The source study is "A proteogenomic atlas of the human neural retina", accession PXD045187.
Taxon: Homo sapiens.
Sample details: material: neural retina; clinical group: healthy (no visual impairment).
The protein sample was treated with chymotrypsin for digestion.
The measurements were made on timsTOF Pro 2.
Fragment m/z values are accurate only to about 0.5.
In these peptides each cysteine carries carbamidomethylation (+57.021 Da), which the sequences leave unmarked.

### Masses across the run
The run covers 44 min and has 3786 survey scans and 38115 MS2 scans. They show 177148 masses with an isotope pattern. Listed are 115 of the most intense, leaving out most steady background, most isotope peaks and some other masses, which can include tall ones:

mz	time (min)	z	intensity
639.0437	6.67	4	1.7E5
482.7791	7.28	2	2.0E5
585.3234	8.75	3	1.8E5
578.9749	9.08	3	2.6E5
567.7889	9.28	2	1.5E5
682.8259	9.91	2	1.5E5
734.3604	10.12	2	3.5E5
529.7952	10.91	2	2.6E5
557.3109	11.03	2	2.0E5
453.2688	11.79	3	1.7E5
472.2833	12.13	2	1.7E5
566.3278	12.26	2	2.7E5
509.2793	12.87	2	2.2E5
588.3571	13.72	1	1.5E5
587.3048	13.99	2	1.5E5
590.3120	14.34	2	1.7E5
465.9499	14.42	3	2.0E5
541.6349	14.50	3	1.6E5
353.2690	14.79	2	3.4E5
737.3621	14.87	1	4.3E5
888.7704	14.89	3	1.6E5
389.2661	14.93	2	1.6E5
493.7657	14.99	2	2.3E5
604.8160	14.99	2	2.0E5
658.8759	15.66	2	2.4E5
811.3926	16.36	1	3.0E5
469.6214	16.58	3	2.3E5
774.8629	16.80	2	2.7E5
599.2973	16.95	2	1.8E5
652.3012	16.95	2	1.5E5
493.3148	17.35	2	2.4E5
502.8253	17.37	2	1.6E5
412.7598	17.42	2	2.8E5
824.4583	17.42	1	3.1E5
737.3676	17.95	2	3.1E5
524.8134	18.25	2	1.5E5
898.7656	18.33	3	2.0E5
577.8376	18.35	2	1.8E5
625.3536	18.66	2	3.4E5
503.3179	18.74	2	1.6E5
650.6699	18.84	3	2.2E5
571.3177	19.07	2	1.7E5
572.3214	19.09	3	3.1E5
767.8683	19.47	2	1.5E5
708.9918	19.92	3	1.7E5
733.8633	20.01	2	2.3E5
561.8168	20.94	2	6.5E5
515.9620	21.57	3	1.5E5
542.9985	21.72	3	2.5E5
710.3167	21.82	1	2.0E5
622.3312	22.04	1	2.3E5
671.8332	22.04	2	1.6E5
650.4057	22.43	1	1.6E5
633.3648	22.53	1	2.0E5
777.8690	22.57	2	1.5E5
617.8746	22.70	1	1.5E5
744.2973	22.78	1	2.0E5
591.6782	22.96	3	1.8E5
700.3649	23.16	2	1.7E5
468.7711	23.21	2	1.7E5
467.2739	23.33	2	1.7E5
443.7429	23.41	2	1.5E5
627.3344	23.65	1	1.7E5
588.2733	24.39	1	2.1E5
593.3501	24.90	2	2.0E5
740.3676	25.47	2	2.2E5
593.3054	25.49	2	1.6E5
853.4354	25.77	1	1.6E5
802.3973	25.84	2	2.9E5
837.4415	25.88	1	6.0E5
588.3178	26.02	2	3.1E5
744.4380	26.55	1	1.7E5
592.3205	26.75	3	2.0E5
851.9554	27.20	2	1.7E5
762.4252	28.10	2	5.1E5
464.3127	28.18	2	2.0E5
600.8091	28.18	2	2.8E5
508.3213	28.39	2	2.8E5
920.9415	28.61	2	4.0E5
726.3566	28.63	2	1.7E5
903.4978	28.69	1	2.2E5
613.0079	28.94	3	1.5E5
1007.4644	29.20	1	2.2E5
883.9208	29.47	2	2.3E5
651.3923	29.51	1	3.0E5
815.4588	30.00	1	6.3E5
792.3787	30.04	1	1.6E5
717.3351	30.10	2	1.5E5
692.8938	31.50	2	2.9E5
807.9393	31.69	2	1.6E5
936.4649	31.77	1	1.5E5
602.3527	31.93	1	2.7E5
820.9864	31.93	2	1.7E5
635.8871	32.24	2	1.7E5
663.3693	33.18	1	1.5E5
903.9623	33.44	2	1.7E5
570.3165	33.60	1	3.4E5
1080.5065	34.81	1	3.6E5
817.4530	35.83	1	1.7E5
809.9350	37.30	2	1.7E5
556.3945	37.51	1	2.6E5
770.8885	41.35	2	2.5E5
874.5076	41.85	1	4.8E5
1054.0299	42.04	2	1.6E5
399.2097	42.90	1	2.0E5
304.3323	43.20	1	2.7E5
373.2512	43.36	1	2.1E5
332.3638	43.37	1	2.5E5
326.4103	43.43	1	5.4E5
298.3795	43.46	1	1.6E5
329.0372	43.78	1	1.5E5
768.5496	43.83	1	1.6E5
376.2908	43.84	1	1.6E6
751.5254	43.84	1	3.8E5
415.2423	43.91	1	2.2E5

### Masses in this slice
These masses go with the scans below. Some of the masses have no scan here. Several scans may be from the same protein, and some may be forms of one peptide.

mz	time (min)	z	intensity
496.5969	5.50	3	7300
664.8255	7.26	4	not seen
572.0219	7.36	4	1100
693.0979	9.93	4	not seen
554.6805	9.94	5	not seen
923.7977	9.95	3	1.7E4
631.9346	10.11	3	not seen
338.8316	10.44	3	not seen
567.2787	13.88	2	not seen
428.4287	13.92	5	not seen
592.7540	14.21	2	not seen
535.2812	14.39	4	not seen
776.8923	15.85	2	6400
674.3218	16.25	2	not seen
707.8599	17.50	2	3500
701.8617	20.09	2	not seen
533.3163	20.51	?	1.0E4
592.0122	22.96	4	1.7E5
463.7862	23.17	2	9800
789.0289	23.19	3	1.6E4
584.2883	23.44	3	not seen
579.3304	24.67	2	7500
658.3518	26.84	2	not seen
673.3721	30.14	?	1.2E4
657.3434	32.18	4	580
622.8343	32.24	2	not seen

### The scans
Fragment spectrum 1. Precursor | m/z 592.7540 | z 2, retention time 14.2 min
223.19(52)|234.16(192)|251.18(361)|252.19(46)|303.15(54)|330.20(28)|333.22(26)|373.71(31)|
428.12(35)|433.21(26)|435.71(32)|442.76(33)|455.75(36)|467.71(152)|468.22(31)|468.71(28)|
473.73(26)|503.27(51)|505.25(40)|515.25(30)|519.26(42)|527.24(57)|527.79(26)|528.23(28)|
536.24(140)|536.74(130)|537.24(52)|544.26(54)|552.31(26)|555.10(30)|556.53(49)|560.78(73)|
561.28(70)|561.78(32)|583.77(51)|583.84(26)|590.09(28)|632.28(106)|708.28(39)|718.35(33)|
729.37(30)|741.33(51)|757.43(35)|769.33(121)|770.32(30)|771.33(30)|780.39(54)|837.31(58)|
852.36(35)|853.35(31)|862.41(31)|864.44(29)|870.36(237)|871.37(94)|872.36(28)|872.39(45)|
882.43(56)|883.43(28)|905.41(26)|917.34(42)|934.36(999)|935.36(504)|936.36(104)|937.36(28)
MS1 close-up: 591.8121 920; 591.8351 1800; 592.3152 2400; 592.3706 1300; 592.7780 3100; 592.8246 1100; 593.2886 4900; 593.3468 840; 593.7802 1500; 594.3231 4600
Top hit: LHPEEFEHM[Oxidation]
Conf.: 98%
Close rivals: nothing close
Source protein: Reticulocalbin-1 (RCN1, Q15293)
Labelled peaks: y7 at 934.36, y7 isotope at 935.36, b2 at 251.18, b2-NH3 at 234.16, y7^2+ at 467.71, y8^2+ at 536.24, y4-H2O at 561.28, y6 at 837.31, b7 at 882.43, y2 at 303.15, a2 at 223.19, y5 at 708.28, b7-H2O at 864.44, b3-H2O at 330.20, b7 isotope at 883.43

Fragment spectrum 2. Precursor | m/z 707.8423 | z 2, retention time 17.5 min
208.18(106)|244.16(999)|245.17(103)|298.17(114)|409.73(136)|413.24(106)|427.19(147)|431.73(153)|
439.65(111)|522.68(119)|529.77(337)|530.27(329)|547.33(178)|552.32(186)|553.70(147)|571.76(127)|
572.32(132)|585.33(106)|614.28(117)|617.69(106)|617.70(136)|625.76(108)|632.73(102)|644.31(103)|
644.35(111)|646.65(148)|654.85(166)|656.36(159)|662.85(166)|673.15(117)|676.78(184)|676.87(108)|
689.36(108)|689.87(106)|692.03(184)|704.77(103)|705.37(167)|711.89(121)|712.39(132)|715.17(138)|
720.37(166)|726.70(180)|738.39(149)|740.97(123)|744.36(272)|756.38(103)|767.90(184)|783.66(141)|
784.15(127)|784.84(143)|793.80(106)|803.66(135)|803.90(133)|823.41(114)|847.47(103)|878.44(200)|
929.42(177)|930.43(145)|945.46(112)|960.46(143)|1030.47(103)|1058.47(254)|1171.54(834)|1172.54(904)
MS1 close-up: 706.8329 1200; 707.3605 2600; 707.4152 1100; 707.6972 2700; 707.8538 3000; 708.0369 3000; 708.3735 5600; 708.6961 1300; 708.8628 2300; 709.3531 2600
Top hit: RSLEEEGQELPQ
Conf.: 55%
Close rivals: nothing close
Source protein: Nestin (NES, P48681), if the peptide is right
Labelled peaks: y2 or b2 at 244.16, y10 at 1171.54, b9^2+ at 529.77, b6 at 744.36, y9 or b9 at 1058.47, y8 or b8 at 929.42, y5 at 614.28

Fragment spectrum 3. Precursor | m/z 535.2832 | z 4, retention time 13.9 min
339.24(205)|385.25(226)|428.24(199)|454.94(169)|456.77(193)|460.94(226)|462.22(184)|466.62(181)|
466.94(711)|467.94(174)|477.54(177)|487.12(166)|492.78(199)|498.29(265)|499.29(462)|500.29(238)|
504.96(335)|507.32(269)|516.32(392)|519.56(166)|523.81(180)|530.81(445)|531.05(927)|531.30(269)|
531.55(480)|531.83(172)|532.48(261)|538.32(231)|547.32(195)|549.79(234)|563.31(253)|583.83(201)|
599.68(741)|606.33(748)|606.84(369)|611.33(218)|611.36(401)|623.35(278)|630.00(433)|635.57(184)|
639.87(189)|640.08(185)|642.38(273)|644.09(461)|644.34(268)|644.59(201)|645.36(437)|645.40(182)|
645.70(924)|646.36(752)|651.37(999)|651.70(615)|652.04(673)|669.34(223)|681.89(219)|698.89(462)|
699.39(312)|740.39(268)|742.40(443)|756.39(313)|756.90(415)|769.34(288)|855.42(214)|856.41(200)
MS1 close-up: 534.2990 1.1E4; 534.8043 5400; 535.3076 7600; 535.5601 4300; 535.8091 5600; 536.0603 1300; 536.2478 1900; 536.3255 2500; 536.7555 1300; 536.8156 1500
Top hit: RDLNKDGKLDKDEIRHW
Conf.: 99%
Close rivals: nothing close
Source protein: Reticulocalbin-1 (RCN1, Q15293)
Labelled peaks: prec-H2O^4+ at 531.05, b16^3+ at 645.70, y9^2+ at 606.33, b4 at 499.29, y11^2+ at 698.89, b6 at 742.40, y4 at 611.36, y12^2+ at 756.39, b11^2+ at 642.38, y5 at 740.39, y3 at 498.29, y8^2+ at 549.79, b3 at 385.25, y6 at 855.42

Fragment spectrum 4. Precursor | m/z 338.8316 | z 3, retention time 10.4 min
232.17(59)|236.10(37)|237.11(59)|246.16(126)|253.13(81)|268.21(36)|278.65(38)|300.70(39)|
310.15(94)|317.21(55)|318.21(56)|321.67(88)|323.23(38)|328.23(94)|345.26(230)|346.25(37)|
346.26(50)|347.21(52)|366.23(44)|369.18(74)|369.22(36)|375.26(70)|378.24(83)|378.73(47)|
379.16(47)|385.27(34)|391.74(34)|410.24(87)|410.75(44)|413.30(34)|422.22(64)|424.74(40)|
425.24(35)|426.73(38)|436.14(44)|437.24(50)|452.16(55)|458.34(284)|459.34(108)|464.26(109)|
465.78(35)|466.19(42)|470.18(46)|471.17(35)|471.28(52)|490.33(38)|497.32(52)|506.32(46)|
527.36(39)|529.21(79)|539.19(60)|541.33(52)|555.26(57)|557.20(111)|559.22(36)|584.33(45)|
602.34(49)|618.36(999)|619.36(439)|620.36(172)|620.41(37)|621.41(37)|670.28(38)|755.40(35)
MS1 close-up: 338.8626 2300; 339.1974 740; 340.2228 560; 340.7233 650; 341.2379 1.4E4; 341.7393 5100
Top hit: SGDHCIIGR
Conf.: 99%
Close rivals: nothing close
Source protein: Superoxide dismutase [Cu-Zn] (SOD1, P00441)
Labelled peaks: y5 at 618.36, y5 isotope at 619.36, y4 at 458.34, y3 at 345.26, b5 at 557.20, y8^2+ at 464.26, y4 isotope at 459.34, y5^2+ or y8^3+ at 310.15, y3-NH3 at 328.23, y6^2+ at 378.24, b6 at 670.28, y6 at 755.40

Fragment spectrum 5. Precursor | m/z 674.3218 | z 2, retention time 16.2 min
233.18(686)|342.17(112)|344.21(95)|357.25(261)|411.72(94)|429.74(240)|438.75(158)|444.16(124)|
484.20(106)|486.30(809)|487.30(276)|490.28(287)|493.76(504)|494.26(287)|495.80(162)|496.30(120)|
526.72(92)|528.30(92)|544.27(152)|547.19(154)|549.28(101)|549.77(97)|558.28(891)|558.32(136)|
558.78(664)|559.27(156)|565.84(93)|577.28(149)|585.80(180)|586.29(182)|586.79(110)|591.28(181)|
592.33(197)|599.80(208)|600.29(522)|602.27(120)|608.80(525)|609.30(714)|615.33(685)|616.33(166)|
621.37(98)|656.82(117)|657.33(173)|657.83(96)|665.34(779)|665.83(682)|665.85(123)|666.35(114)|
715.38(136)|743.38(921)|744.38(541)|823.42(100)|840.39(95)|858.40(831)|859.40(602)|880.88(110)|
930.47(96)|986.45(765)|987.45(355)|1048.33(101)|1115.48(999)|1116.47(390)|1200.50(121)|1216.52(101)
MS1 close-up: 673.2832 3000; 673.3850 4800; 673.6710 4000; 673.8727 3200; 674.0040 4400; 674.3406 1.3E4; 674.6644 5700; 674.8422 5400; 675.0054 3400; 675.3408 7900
Top hit: RSLEEQDQETL
Conf.: 99%
Close rivals: nothing close
Source protein: Nestin (NES, P48681)
Labelled peaks: b9 at 1115.48, b6 at 743.38, b9^2+ at 558.28, b7 at 858.40, b4 at 486.30, prec-H2O^2+ at 665.34, b8 at 986.45, y2 at 233.18, b5 at 615.33, b6 isotope at 744.38, b10^2+ at 608.80, b8^2+ at 493.76, b9 isotope at 1116.47, b8 isotope at 987.45, y4 at 490.28, b4 isotope at 487.30, b3 at 357.25, b7^2+ at 429.74, b5 isotope at 616.33, y6-H2O or a6 at 715.38, b10 at 1216.52, y3-H2O at 344.21, b7-H2O at 840.39

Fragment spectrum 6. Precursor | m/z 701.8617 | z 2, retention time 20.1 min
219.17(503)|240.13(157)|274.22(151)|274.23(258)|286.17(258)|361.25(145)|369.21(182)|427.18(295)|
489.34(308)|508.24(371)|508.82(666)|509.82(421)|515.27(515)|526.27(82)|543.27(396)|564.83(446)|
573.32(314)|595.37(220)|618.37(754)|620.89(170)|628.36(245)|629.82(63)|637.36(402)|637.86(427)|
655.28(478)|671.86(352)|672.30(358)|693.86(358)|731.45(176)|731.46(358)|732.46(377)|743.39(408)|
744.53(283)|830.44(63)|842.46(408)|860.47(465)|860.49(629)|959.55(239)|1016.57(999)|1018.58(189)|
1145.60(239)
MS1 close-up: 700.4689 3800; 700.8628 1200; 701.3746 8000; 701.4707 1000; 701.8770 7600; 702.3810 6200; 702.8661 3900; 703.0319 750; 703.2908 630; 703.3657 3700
Top hit: ATIKEQNGDVKEA
Conf.: 85%
Close rivals: EGSLGEAWAQVKK [5%]
Source protein: 26S proteasome non-ATPase regulatory subunit 12 (PSMD12, O00232)
Labelled peaks, assuming the first: y6 at 618.37, y8 at 860.49, y2 at 219.17, b8 at 842.46, b5 at 543.27, y7 at 732.46, b3 at 286.17, b5-NH3 at 526.27

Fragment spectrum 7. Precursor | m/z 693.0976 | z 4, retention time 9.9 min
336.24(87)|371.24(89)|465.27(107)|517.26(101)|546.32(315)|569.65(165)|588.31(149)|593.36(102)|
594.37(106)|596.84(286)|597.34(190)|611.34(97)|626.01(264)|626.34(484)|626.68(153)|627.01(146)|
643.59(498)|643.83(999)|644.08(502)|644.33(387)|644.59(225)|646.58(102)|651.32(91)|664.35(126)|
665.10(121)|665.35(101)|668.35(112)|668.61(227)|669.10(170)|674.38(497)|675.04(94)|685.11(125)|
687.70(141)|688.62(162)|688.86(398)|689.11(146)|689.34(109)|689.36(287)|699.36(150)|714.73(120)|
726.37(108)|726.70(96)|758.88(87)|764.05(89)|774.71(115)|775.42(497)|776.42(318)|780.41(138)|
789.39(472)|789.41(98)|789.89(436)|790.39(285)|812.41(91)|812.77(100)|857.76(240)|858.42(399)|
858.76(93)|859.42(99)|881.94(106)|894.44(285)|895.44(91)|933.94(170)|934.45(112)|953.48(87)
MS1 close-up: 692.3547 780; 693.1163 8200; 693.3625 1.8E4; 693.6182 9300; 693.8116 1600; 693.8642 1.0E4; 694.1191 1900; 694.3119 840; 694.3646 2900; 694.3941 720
Top hit: VVHEKADDLGKGGNEESTKTGNAGSRL
Conf.: 99%
Close rivals: nothing close
Source protein: Superoxide dismutase [Cu-Zn] (SOD1, P00441)
Labelled peaks: y7 at 674.38, y8 at 775.42, y19^3+ at 626.34, y16^2+ at 789.39, prec-H2O^4+ at 688.86, y8 isotope at 776.42, y11^2+ at 546.32, b11^2+ at 596.84, b8 at 894.44, b18^2+ at 933.94, b6 at 664.35, b4 at 465.27, y18^2+ at 881.94, b5 at 593.36, b8 isotope at 895.44, b3 at 336.24

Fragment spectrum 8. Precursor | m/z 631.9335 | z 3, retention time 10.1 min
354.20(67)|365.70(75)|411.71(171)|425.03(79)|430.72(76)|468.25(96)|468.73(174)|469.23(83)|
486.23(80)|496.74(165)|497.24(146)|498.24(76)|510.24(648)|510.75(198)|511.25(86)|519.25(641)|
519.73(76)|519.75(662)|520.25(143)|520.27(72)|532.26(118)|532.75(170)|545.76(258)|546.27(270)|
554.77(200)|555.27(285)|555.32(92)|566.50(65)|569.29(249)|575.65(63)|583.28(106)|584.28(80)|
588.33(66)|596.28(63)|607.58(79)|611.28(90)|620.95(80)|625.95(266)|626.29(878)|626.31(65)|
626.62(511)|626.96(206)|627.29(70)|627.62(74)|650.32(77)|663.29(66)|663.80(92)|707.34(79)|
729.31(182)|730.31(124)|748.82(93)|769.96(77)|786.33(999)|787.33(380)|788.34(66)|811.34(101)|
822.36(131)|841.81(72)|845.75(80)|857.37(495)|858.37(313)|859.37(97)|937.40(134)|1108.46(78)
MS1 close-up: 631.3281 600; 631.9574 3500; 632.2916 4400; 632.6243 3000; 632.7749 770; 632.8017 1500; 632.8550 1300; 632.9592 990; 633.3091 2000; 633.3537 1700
Top hit: HVHEFGDNTAGCTSAGPH
Conf.: 99%
Close rivals: nothing close
Source protein: Superoxide dismutase [Cu-Zn] (SOD1, P00441)
Labelled peaks: y8 at 786.33, prec-H2O^3+ at 626.29, b9-H2O^2+ at 510.24, b9^2+ at 519.25, y9 at 857.37, y8 isotope at 787.33, y9 isotope at 858.37, b10-H2O^2+ at 545.76, y6 at 569.29, b10^2+ at 554.77, y7 at 729.31, b8^2+ at 468.73, b7^2+ at 411.71, b7 at 822.36, b11^2+ at 583.28, y5 at 468.25, b6 at 707.34, b10 at 1108.46, b5 at 650.32, b6^2+ at 354.20, b12^2+ at 663.29

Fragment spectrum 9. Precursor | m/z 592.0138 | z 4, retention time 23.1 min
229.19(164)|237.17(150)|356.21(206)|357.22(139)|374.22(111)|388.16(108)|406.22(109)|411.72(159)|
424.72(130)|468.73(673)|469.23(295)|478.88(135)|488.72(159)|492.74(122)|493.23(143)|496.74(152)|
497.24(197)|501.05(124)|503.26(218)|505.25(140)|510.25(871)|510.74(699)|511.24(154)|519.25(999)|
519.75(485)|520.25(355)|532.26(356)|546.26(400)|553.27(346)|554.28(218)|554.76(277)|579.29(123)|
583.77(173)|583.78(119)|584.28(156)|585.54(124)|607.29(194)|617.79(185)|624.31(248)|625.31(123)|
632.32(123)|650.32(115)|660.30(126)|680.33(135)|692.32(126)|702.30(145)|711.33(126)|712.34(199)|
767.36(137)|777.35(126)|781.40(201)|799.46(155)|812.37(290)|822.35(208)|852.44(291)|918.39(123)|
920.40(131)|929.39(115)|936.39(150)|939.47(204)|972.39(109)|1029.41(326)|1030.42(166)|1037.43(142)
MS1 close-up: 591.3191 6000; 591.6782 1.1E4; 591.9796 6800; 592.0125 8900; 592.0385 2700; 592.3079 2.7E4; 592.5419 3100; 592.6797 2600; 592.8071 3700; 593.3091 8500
Relative to scan 8, the neutral mass is about 471.25 Da heavier. The peaks in common include that scan's b5, b7, b7^2+, b8^2+, b9^2+ and b10^2+. Moved by the same mass: scan 8's y5 to 939.47 (y9 here).
Top hit: HVHEFGDNTAGCTSAGPHFNPL
Conf.: 99%
Close rivals: nothing close
Source protein: Superoxide dismutase [Cu-Zn] (SOD1, P00441)
Labelled peaks: b9^2+ at 519.25, b8^2+ at 468.73, y8 at 852.44, b16-H2O^2+ at 812.37, b10^2+ at 554.76, b4 at 503.26, b7 at 822.35, b3-H2O at 356.21, y9 at 939.47, y7 at 781.40, y2 at 229.19, b7^2+ at 411.72, b2 at 237.17, b8 at 936.39, b9 at 1037.43, b5-H2O at 632.32, b8-H2O at 918.39, b5 at 650.32, b3 at 374.22

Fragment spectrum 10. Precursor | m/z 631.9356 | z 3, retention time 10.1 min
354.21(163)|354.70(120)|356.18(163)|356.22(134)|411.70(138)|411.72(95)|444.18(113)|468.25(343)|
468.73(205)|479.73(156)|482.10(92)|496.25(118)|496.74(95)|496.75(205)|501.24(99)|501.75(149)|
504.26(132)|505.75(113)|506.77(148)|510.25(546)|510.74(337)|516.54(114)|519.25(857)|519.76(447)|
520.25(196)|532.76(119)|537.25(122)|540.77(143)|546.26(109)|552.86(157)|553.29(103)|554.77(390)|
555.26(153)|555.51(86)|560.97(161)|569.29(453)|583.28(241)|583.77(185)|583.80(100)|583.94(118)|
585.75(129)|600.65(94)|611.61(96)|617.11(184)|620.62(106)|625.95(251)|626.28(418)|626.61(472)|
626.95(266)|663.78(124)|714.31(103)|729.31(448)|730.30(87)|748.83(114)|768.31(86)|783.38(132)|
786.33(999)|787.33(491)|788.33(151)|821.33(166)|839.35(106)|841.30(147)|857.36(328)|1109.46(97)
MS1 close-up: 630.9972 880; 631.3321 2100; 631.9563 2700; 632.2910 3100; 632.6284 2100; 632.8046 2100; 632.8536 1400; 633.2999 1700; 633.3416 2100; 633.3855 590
The same precursor as scan 8 and at about the same time. Shared peaks include that scan's b9^2+, b10^2+, b11^2+, y5, y6, y7, y8 and y9.
Top hit: HVHEFGDNTAGCTSAGPH
Conf.: 99%
Close rivals: nothing close
Source protein: Superoxide dismutase [Cu-Zn] (SOD1, P00441)
Labelled peaks: y8 at 786.33, b9^2+ at 519.25, b9-H2O^2+ at 510.25, y8 isotope at 787.33, y6 at 569.29, y7 at 729.31, prec-H2O^3+ at 626.28, b10^2+ at 554.77, y5 at 468.25, y9 at 857.36, b11^2+ at 583.28, b8^2+ at 468.73, b16^2+ at 821.33, b6^2+ at 354.21, b3-H2O at 356.18, y10^2+ at 479.73, b7^2+ at 411.70, y7 isotope at 730.30, y8-H2O at 768.31

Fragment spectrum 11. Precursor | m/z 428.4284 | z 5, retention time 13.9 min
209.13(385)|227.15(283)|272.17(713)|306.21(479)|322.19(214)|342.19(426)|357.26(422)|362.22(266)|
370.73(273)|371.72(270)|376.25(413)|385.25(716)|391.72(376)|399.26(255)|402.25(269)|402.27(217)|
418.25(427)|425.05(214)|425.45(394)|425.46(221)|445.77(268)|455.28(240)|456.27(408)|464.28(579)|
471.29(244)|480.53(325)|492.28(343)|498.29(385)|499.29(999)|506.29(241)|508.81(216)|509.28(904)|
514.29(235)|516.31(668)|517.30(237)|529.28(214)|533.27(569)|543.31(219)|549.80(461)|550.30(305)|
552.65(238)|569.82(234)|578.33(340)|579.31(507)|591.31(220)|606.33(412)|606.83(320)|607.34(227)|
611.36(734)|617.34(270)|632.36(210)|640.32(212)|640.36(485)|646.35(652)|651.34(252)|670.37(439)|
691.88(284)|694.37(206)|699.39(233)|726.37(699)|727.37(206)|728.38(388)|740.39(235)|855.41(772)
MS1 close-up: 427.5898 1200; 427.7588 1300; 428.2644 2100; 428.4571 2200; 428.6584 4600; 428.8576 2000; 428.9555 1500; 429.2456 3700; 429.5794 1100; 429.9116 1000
The same neutral mass as scan 3, in a different charge state and at about the same time. Shared peaks include that scan's b3, b4, y3, y4, y5, y6, y8^2+ and y9^2+.
Top hit: RDLNKDGKLDKDEIRHW
Conf.: 99%
Close rivals: nothing close
Source protein: Reticulocalbin-1 (RCN1, Q15293)
Labelled peaks: b4 at 499.29, y6 at 855.41, y4 at 611.36, b3 at 385.25, b2 at 272.17, b8^2+ at 464.28, y8^2+ at 549.80, y10^2+ at 670.37, y2 at 342.19, a3 at 357.26, y9^2+ at 606.33, y3 at 498.29, b10^2+ at 578.33, y5^2+ at 370.73, a4 at 471.29, b8-H2O^2+ at 455.28, y5 at 740.39, prec-H2O^5+ at 425.05

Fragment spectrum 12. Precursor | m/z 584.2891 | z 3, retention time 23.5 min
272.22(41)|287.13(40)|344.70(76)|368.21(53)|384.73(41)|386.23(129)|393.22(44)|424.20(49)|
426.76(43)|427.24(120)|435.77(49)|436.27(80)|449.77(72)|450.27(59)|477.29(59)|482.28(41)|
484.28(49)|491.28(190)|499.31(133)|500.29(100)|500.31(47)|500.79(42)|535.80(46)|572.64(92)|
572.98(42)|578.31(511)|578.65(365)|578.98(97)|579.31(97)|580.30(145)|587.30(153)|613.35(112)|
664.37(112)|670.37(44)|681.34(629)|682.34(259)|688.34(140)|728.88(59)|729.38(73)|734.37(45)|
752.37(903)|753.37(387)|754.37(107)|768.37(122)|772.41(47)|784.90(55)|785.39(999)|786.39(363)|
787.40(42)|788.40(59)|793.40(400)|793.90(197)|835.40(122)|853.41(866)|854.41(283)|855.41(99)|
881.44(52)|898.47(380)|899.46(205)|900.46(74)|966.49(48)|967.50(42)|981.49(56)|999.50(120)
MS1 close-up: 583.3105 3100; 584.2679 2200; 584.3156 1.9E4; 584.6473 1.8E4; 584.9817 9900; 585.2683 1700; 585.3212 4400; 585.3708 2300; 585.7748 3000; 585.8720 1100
Top hit: KAADLNGDLTATREEF
Conf.: 99%
Close rivals: nothing close
Source protein: Reticulocalbin-1 (RCN1, Q15293)
Labelled peaks: b8 at 785.39, y6 at 752.37, y7 at 853.41, y5 at 681.34, prec-H2O^3+ at 578.31, b15^2+ at 793.40, y6 isotope at 753.37, b9 at 898.47, b8 isotope at 786.39, y7 isotope at 854.41, y5 isotope at 682.34, b9 isotope at 899.46, b10-H2O^2+ at 491.28, y4 at 580.30, b5 at 499.31, b4 at 386.23, y7-H2O at 835.40, y7^2+ at 427.24, b10 at 999.50, b6 at 613.35, b13^2+ at 664.37, b9^2+ at 449.77, b14^2+ at 728.88, b10-H2O at 981.49, b4-H2O at 368.21, b9-NH3 at 881.44, y3 at 424.20, y8 at 966.49, b11^2+ at 535.80, y6-H2O at 734.37, b8^2+ at 393.22, b7 at 670.37, b5-NH3 at 482.28

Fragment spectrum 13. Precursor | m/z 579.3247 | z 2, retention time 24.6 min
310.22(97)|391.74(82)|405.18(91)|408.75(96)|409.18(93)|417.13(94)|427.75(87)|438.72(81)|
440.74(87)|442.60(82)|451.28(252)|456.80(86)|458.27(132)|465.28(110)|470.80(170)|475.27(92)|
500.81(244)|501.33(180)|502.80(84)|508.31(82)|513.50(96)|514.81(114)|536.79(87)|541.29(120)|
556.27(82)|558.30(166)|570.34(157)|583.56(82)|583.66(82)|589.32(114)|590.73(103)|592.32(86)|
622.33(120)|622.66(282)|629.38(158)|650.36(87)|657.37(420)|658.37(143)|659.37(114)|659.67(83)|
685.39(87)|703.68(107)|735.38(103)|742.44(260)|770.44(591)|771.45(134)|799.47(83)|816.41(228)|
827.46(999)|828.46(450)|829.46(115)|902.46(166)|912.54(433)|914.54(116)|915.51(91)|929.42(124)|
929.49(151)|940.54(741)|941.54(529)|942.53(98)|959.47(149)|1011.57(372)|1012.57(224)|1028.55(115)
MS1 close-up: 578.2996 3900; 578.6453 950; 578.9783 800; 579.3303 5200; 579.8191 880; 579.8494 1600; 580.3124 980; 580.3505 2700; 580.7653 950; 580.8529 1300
Top hit: RLACGVIGIAQ
Conf.: 99%
Close rivals: nothing close
Source protein: Superoxide dismutase [Cu-Zn] (SOD1, P00441)
Labelled peaks: b8 at 827.46, b9 at 940.54, b7 at 770.44, b9 isotope at 941.54, b8 isotope at 828.46, y7 at 657.37, b10 at 1011.57, b10 isotope at 1012.57, y5 or b4 at 501.33, b5 at 558.30, prec-H2O^2+ at 570.34, y7 isotope at 658.37, b7 isotope at 771.45, b5-NH3 at 541.29

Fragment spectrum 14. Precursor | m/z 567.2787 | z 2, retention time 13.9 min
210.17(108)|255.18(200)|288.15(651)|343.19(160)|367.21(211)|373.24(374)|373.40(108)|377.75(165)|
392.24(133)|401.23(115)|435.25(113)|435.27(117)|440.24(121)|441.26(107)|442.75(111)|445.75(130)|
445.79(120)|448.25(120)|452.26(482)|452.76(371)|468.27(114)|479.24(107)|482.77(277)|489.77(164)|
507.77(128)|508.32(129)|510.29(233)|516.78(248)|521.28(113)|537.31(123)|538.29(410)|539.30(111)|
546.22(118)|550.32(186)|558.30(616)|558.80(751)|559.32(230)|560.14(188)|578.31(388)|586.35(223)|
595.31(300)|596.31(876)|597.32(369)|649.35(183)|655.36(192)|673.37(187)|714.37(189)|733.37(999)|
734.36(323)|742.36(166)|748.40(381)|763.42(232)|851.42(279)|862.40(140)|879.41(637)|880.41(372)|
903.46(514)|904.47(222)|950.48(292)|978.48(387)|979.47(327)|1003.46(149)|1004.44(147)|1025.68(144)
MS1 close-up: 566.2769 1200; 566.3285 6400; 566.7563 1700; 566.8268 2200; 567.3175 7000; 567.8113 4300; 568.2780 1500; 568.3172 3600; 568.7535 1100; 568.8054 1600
Top hit: TEGLHGFHVH
Conf.: 99%
Close rivals: nothing close
Source protein: Superoxide dismutase [Cu-Zn] (SOD1, P00441)
Labelled peaks: y6 at 733.37, y5 at 596.31, b3 at 288.15, b8 at 879.41, prec-H2O^2+ at 558.30, y8 at 903.46, y8^2+ at 452.26, b5 at 538.29, b9 at 978.48, a4 at 373.24, b8 isotope at 880.41, y5 isotope at 597.32, y6 isotope at 734.36, b6 at 595.31, a9 at 950.48, a8 at 851.42, y9^2+ at 516.78, a5 at 510.29, y8 isotope at 904.47, y6^2+ at 367.21, y2 at 255.18, a7 at 714.37, b7 at 742.36, y3 at 392.24, b4 at 401.23, y4-H2O at 521.28, y4 at 539.30

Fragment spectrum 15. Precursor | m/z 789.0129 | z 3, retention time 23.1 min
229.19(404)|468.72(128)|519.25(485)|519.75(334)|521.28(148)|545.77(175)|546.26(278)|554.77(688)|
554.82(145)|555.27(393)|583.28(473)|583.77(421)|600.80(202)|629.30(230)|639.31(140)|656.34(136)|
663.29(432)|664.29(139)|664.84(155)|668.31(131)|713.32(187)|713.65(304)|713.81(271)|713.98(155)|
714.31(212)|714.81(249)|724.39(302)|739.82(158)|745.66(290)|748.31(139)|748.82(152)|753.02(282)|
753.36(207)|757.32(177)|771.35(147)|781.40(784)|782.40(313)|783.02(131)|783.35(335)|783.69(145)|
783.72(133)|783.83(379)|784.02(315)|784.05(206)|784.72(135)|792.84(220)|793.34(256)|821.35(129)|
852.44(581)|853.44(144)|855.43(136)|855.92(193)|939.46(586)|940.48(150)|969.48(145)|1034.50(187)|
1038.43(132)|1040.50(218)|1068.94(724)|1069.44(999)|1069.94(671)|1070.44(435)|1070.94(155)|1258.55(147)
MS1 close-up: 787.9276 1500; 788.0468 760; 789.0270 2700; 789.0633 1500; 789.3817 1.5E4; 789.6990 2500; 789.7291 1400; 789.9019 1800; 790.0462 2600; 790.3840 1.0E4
The same neutral mass as scan 9, in a different charge state and at about the same time. Shared peaks include that scan's b8^2+, b9^2+, b10^2+, y2, y7, y8 and y9.
Top hit: HVHEFGDNTAGCTSAGPHFNPL
Conf.: 90%
Close rivals: nothing close
Source protein: Superoxide dismutase [Cu-Zn] (SOD1, P00441)
Labelled peaks: b20^2+ at 1069.44, y7 at 781.40, b10^2+ at 554.77, y9 at 939.46, y8 at 852.44, b9^2+ at 519.25, b11^2+ at 583.28, b12^2+ at 663.29, y2 at 229.19, prec-H2O^3+ at 783.35, y7 isotope at 782.40, y6 at 724.39, b21^3+ at 745.66, b13^2+ at 713.81, y12^2+ at 629.30, b15^2+ at 792.84, y10 at 1040.50, b15-H2O^2+ at 784.05, y11^2+ at 600.80, b14^2+ at 757.32, y13^2+ at 664.84, y9 isotope at 940.48, y8 isotope at 853.44, b14-H2O^2+ at 748.31, b8^2+ at 468.72

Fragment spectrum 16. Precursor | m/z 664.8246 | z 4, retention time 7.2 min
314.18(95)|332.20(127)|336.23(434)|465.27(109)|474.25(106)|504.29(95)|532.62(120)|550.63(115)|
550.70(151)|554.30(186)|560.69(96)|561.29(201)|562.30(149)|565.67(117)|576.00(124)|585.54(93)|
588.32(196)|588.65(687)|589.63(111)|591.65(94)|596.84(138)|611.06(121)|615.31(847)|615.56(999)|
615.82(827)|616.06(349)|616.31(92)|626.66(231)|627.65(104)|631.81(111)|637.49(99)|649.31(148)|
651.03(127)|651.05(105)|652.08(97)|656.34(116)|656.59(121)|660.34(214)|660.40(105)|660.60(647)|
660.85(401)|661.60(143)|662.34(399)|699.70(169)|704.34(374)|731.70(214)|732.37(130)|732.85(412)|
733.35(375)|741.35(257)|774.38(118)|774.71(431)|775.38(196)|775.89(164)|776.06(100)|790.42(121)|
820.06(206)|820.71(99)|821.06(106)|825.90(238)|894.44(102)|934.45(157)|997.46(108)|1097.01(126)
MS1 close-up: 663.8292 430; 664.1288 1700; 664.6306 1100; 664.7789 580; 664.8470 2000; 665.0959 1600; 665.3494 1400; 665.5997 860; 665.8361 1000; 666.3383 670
Against scan 7, the neutral mass is about 113.09 Da lighter. Shared peaks include scan 7's b3, b4, b8 and b11^2+. Moved by the same mass, divided by the ion's charge: that scan's y7 to 561.29 (y6 here), y8 to 662.34 (y7 here), y16^2+ to 732.85 (y15^2+ here), y19^3+ to 588.65 (y18^3+ here).
Top hit: VVHEKADDLGKGGNEESTKTGNAGSR
Conf.: 99%
Close rivals: nothing close
Source protein: Superoxide dismutase [Cu-Zn] (SOD1, P00441)
Labelled peaks: y18^3+ at 588.65, prec-H2O^4+ at 660.60, b3 at 336.23, y23^3+ at 774.71, y15^2+ at 732.85, y7 at 662.34, y14^2+ at 704.34, y6 at 561.29, b15^2+ at 775.38, b11^2+ at 596.84, y8 at 790.42, b4 at 465.27, b8 at 894.44, y5 at 504.29

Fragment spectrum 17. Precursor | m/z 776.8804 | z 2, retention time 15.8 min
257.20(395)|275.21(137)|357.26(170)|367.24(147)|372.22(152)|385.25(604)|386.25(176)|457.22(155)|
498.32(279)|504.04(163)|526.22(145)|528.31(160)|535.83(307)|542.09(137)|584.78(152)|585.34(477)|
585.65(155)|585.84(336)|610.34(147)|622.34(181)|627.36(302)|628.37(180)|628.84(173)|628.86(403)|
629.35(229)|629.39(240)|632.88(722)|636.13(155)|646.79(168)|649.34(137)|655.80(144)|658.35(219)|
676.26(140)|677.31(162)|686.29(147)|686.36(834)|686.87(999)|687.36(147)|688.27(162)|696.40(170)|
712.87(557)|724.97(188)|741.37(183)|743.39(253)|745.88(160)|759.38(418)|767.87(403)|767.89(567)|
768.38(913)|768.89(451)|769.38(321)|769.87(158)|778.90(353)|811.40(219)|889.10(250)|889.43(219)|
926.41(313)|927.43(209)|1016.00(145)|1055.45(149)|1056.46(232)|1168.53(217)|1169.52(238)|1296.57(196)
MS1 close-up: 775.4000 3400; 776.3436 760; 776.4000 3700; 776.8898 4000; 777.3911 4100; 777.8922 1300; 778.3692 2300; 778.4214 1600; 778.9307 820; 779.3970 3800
Top hit: AGKQLEDGRTLSDY
Conf.: 99%
Close rivals: nothing close
Source protein: Ubiquitin-ribosomal protein eS31 fusion protein (RPS27A, P62979) (or a close relative)
Labelled peaks: b13^2+ at 686.36, b4 at 385.25, prec-H2O^2+ at 767.89, y12^2+ at 712.87, b12^2+ at 628.86, b3 at 257.20, y8 at 926.41, b6 at 627.36, b5 at 498.32, b11 at 1169.52, b10 at 1056.46, y7 at 811.40, y10 at 1168.53, y8 isotope at 927.43, y11 at 1296.57, y13^2+ at 741.37, b4 isotope at 386.25, a4 at 357.26, y9^2+ at 528.31, y10^2+ at 584.78, y9 at 1055.45, b4-H2O at 367.24, b6-NH3 at 610.34

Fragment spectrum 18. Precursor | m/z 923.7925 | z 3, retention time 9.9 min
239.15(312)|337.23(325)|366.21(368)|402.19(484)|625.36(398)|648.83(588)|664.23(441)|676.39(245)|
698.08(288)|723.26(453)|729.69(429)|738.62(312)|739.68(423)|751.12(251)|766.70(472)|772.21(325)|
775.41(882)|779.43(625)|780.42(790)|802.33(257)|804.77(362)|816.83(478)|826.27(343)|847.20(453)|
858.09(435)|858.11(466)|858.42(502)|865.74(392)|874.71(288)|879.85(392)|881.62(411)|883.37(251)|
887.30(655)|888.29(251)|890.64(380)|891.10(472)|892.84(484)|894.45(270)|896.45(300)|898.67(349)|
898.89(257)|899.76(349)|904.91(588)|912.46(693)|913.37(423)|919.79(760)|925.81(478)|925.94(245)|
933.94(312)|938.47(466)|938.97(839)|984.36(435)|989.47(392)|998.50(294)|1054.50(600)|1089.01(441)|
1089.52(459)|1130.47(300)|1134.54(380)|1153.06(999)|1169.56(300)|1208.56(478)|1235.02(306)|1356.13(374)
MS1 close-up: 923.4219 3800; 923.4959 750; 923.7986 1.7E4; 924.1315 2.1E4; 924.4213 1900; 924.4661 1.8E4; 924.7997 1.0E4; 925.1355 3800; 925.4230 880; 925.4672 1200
Same neutral mass as scan 7, at another charge and at about the same time. Recurring here: scan 7's b6, b8, b18^2+ and y8.
Top hit: VVHEKADDLGKGGNEESTKTGNAGSRL
Conf.: 99%
Close rivals: nothing close
Source protein: Superoxide dismutase [Cu-Zn] (SOD1, P00441)
Labelled peaks: y23^2+ at 1153.06, y8 at 775.41, y19^2+ at 938.97, b7 at 779.43, y26^3+ at 891.10, y22^2+ at 1089.52, b6 at 664.23, y25^3+ at 858.09, b12^2+ at 625.36, b22^2+ at 1134.54, b18^2+ at 933.94, b23^2+ at 1169.56, b8 at 894.45, b17^2+ at 883.37

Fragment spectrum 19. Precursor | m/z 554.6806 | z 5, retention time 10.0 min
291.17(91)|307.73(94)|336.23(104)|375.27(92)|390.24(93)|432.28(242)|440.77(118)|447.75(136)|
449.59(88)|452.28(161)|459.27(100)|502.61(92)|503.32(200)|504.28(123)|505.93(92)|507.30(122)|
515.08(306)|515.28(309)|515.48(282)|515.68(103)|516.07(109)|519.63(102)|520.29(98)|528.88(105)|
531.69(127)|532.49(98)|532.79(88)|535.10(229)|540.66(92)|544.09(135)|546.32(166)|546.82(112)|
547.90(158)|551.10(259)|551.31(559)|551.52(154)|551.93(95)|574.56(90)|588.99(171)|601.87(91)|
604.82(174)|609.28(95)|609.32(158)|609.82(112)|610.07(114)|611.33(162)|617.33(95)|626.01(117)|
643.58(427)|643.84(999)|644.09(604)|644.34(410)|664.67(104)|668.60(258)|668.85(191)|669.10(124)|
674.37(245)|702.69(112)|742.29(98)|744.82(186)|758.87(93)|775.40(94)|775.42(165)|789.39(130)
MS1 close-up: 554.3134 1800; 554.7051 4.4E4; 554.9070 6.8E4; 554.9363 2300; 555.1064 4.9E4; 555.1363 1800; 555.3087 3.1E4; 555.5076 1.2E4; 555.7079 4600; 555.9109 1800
Same neutral mass as scan 7, at another charge and at about the same time. Shared peaks include scan 7's b3, y7 and y16^2+.
Top hit: VVHEKADDLGKGGNEESTKTGNAGSRL
Conf.: 99%
Close rivals: nothing close
Source protein: Superoxide dismutase [Cu-Zn] (SOD1, P00441)
Labelled peaks: prec-H2O^5+ at 551.31, y7 at 674.37, y4 at 432.28, y5 at 503.32, y16^2+ at 789.39, b3 at 336.23, y6 at 617.33, y8 or b15^2+ at 775.40, y3 at 375.27

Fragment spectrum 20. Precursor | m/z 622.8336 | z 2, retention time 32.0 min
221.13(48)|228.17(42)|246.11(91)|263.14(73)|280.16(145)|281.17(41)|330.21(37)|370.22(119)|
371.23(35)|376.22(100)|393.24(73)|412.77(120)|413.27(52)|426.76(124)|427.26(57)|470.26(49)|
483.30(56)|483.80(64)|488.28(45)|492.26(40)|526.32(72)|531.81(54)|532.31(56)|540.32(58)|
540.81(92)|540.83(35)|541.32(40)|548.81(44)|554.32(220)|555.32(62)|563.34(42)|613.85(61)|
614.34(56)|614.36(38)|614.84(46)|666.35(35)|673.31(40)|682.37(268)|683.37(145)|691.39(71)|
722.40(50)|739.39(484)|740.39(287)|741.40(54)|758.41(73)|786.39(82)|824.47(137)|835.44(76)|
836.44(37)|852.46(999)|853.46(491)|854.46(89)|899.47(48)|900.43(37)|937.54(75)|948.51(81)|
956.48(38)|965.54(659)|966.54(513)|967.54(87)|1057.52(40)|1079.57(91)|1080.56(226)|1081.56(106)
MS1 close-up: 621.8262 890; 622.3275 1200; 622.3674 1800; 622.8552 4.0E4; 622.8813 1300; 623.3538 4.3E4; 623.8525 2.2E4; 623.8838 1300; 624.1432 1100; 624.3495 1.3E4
Top hit: KGDGPVQGIINF
Conf.: 99%
Close rivals: nothing close
Source protein: Superoxide dismutase [Cu-Zn] (SOD1, P00441)
Labelled peaks: b9 at 852.46, b10 at 965.54, b10 isotope at 966.54, b9 isotope at 853.46, b8 at 739.39, b8 isotope at 740.39, b7 at 682.37, b6 at 554.32, y2 at 280.16, b7 isotope at 683.37, a9 at 824.47, b9^2+ at 426.76, b8^2+ at 370.22, y3-NH3 at 376.22, b11 at 1079.57, b10-NH3 at 948.51, b9-NH3 at 835.44, a10 at 937.54, y3 at 393.24, y2-NH3 at 263.14, a6 at 526.32, y6 at 691.39, b6 isotope at 555.32, prec-H2O^2+ at 613.85, a5 at 427.26, b8-NH3 at 722.40, y4-H2O at 488.28, y5 at 563.34, b9-NH3 isotope at 836.44, a4 at 330.21

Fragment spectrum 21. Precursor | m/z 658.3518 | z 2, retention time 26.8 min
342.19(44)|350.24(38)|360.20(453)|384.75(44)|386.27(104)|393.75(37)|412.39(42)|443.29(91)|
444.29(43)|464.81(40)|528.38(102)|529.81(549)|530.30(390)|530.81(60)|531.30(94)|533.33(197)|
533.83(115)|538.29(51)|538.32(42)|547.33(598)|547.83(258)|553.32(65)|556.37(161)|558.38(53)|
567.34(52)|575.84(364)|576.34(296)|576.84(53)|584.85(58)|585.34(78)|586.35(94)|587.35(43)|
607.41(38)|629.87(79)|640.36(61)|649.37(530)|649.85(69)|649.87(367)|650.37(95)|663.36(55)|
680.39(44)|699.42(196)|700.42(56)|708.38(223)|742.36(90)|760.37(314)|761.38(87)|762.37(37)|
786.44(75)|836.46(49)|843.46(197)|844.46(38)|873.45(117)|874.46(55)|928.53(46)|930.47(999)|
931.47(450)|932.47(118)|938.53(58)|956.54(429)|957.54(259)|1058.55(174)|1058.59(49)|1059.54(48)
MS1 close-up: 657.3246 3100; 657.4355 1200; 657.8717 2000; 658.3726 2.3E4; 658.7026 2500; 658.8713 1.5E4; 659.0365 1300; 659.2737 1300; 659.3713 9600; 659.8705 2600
Top hit: GSIKGLTEGLHGF
Conf.: 99%
Close rivals: nothing close
Source protein: Superoxide dismutase [Cu-Zn] (SOD1, P00441)
Labelled peaks: y9 at 930.47, b11^2+ at 547.33, y10^2+ at 529.81, prec-H2O^2+ at 649.37, y3 at 360.20, y9 isotope at 931.47, b10 at 956.54, y5 at 530.30, b12^2+ at 575.84, y7 at 760.37, b10 isotope at 957.54, b9 at 843.46, y10 at 1058.55, b6 at 556.37, y8 at 873.45, b4 at 386.27, a6 at 528.38, y11^2+ at 586.35, b5 at 443.29, y7-H2O at 742.36, y7 isotope at 761.38, y12^2+ at 629.87, b8 at 786.44, b7-NH3 at 640.36, b10-H2O at 938.53, y8 isotope at 874.46, a10 at 928.53, y3-H2O at 342.19, b6-H2O at 538.32, b9 isotope at 844.46

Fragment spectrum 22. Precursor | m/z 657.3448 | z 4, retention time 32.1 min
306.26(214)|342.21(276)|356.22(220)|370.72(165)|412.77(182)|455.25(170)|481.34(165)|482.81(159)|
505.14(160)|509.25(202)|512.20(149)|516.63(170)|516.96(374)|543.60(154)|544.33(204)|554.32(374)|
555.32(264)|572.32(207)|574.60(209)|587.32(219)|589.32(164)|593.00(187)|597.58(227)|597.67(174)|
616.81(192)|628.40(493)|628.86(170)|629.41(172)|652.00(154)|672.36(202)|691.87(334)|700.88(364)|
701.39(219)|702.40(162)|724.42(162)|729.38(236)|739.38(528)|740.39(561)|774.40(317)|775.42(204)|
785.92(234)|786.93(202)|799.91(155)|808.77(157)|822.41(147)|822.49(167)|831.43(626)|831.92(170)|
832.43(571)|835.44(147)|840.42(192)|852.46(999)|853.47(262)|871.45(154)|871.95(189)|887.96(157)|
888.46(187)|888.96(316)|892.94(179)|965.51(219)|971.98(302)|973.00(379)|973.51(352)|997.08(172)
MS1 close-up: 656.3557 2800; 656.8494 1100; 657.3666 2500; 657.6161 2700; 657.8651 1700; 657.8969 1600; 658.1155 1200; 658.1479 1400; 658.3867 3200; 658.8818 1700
Relative to scan 20, the neutral mass is about 1381.70 Da heavier. The peaks in common include that scan's b6, b8, b9 and b10.
Top hit: KGDGPVQGIINFEQKESNGPVKVW
Conf.: 99%
Close rivals: nothing close
Source protein: Superoxide dismutase [Cu-Zn] (SOD1, P00441)
Labelled peaks: b9 at 852.46, y14^2+ at 831.43, b8 at 739.38, y5 at 628.40, y17^2+ at 973.00, y13^3+ at 516.96, b6 at 554.32, y12^2+ at 700.88, y18^3+ or y12-H2O^2+ at 691.87, y13^2+ at 774.40, b18^2+ at 971.98, b9 isotope at 853.47, b10 at 965.51, y10^2+ at 572.32, y15^2+ at 888.46, b5 at 455.25, b16^2+ at 871.45, b9-NH3 at 835.44

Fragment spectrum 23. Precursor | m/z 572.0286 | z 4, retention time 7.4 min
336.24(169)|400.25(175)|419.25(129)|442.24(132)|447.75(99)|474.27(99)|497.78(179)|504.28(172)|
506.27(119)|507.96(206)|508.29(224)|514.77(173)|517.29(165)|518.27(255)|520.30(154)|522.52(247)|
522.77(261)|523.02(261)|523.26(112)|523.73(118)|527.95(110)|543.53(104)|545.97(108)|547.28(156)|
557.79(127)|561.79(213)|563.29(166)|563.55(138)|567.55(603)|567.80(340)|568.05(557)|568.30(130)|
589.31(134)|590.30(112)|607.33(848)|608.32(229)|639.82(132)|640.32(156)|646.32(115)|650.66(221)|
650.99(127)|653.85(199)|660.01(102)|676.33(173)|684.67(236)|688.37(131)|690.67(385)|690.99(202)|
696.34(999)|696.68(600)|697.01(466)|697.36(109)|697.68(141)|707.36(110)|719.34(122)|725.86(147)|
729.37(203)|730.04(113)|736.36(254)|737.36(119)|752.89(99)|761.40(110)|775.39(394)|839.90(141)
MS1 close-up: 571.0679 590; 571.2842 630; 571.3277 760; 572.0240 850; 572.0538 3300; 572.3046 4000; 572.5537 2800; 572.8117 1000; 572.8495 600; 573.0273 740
Relative to scan 16, this peptide measures about 371.18 Da lighter. The peaks in common include scan 16's b3 and b15^2+. Shifted by that mass, divided by the ion's charge: scan 16's y8 to 419.25 (y4 here), y15^2+ to 547.28 (y11^2+ here).
Top hit: VVHEKADDLGKGGNEESTKTGN
Conf.: 99%
Close rivals: nothing close
Source protein: Superoxide dismutase [Cu-Zn] (SOD1, P00441)
Labelled peaks: y14^2+ at 696.34, y6 at 607.33, prec-H2O^4+ at 567.55, b15^2+ at 775.39, y7 at 736.36, y6 isotope at 608.32, b13^2+ at 653.85, b3 at 336.24, y11^2+ at 547.28, y5 at 520.30, b16^2+ at 839.90, y13^2+ at 639.82, y4 at 419.25, y7 isotope at 737.36, b7-H2O at 761.40

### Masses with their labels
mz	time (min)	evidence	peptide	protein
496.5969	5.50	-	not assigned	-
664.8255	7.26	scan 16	VVHEKADDLGKGGNEESTKTGNAGSR	SOD1
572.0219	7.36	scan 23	VVHEKADDLGKGGNEESTKTGN	SOD1
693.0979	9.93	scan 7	VVHEKADDLGKGGNEESTKTGNAGSRL	SOD1
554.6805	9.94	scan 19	VVHEKADDLGKGGNEESTKTGNAGSRL	SOD1
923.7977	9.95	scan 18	VVHEKADDLGKGGNEESTKTGNAGSRL	SOD1
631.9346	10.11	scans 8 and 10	HVHEFGDNTAGCTSAGPH	SOD1
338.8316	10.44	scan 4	SGDHCIIGR	SOD1
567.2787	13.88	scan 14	TEGLHGFHVH	SOD1
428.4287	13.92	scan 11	RDLNKDGKLDKDEIRHW	RCN1
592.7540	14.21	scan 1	LHPEEFEHM[Oxidation]	RCN1
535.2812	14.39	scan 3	RDLNKDGKLDKDEIRHW	RCN1
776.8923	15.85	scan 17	AGKQLEDGRTLSDY	RPS27A (or a close relative)
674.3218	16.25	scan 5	RSLEEQDQETL	NES
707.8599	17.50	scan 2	RSLEEEGQELPQ (uncertain)	NES, if the peptide is right
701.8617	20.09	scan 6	ATIKEQNGDVKEA	PSMD12
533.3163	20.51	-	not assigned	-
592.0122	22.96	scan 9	HVHEFGDNTAGCTSAGPHFNPL	SOD1
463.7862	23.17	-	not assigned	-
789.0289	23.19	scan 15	HVHEFGDNTAGCTSAGPHFNPL	SOD1
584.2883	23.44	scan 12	KAADLNGDLTATREEF	RCN1
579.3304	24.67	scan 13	RLACGVIGIAQ	SOD1
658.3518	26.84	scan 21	GSIKGLTEGLHGF	SOD1
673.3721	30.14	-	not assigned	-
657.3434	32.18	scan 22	KGDGPVQGIINFEQKESNGPVKVW	SOD1
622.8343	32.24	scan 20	KGDGPVQGIINF	SOD1

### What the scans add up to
- Scans 1, 3, 11 and 12: 3 peptides of Reticulocalbin-1 (RCN1, Q15293). These scans cover residues 176-191, 195-203 and 256-272 of its 331 residues.
- Scans 4, 7, 8, 9, 10, 13, 14, 15, 16, 18, 19, 20, 21, 22 and 23: 11 peptides of Superoxide dismutase [Cu-Zn] (SOD1, P00441). These scans cover residues 10-68, 108-116 and 119-154 of its 154 residues.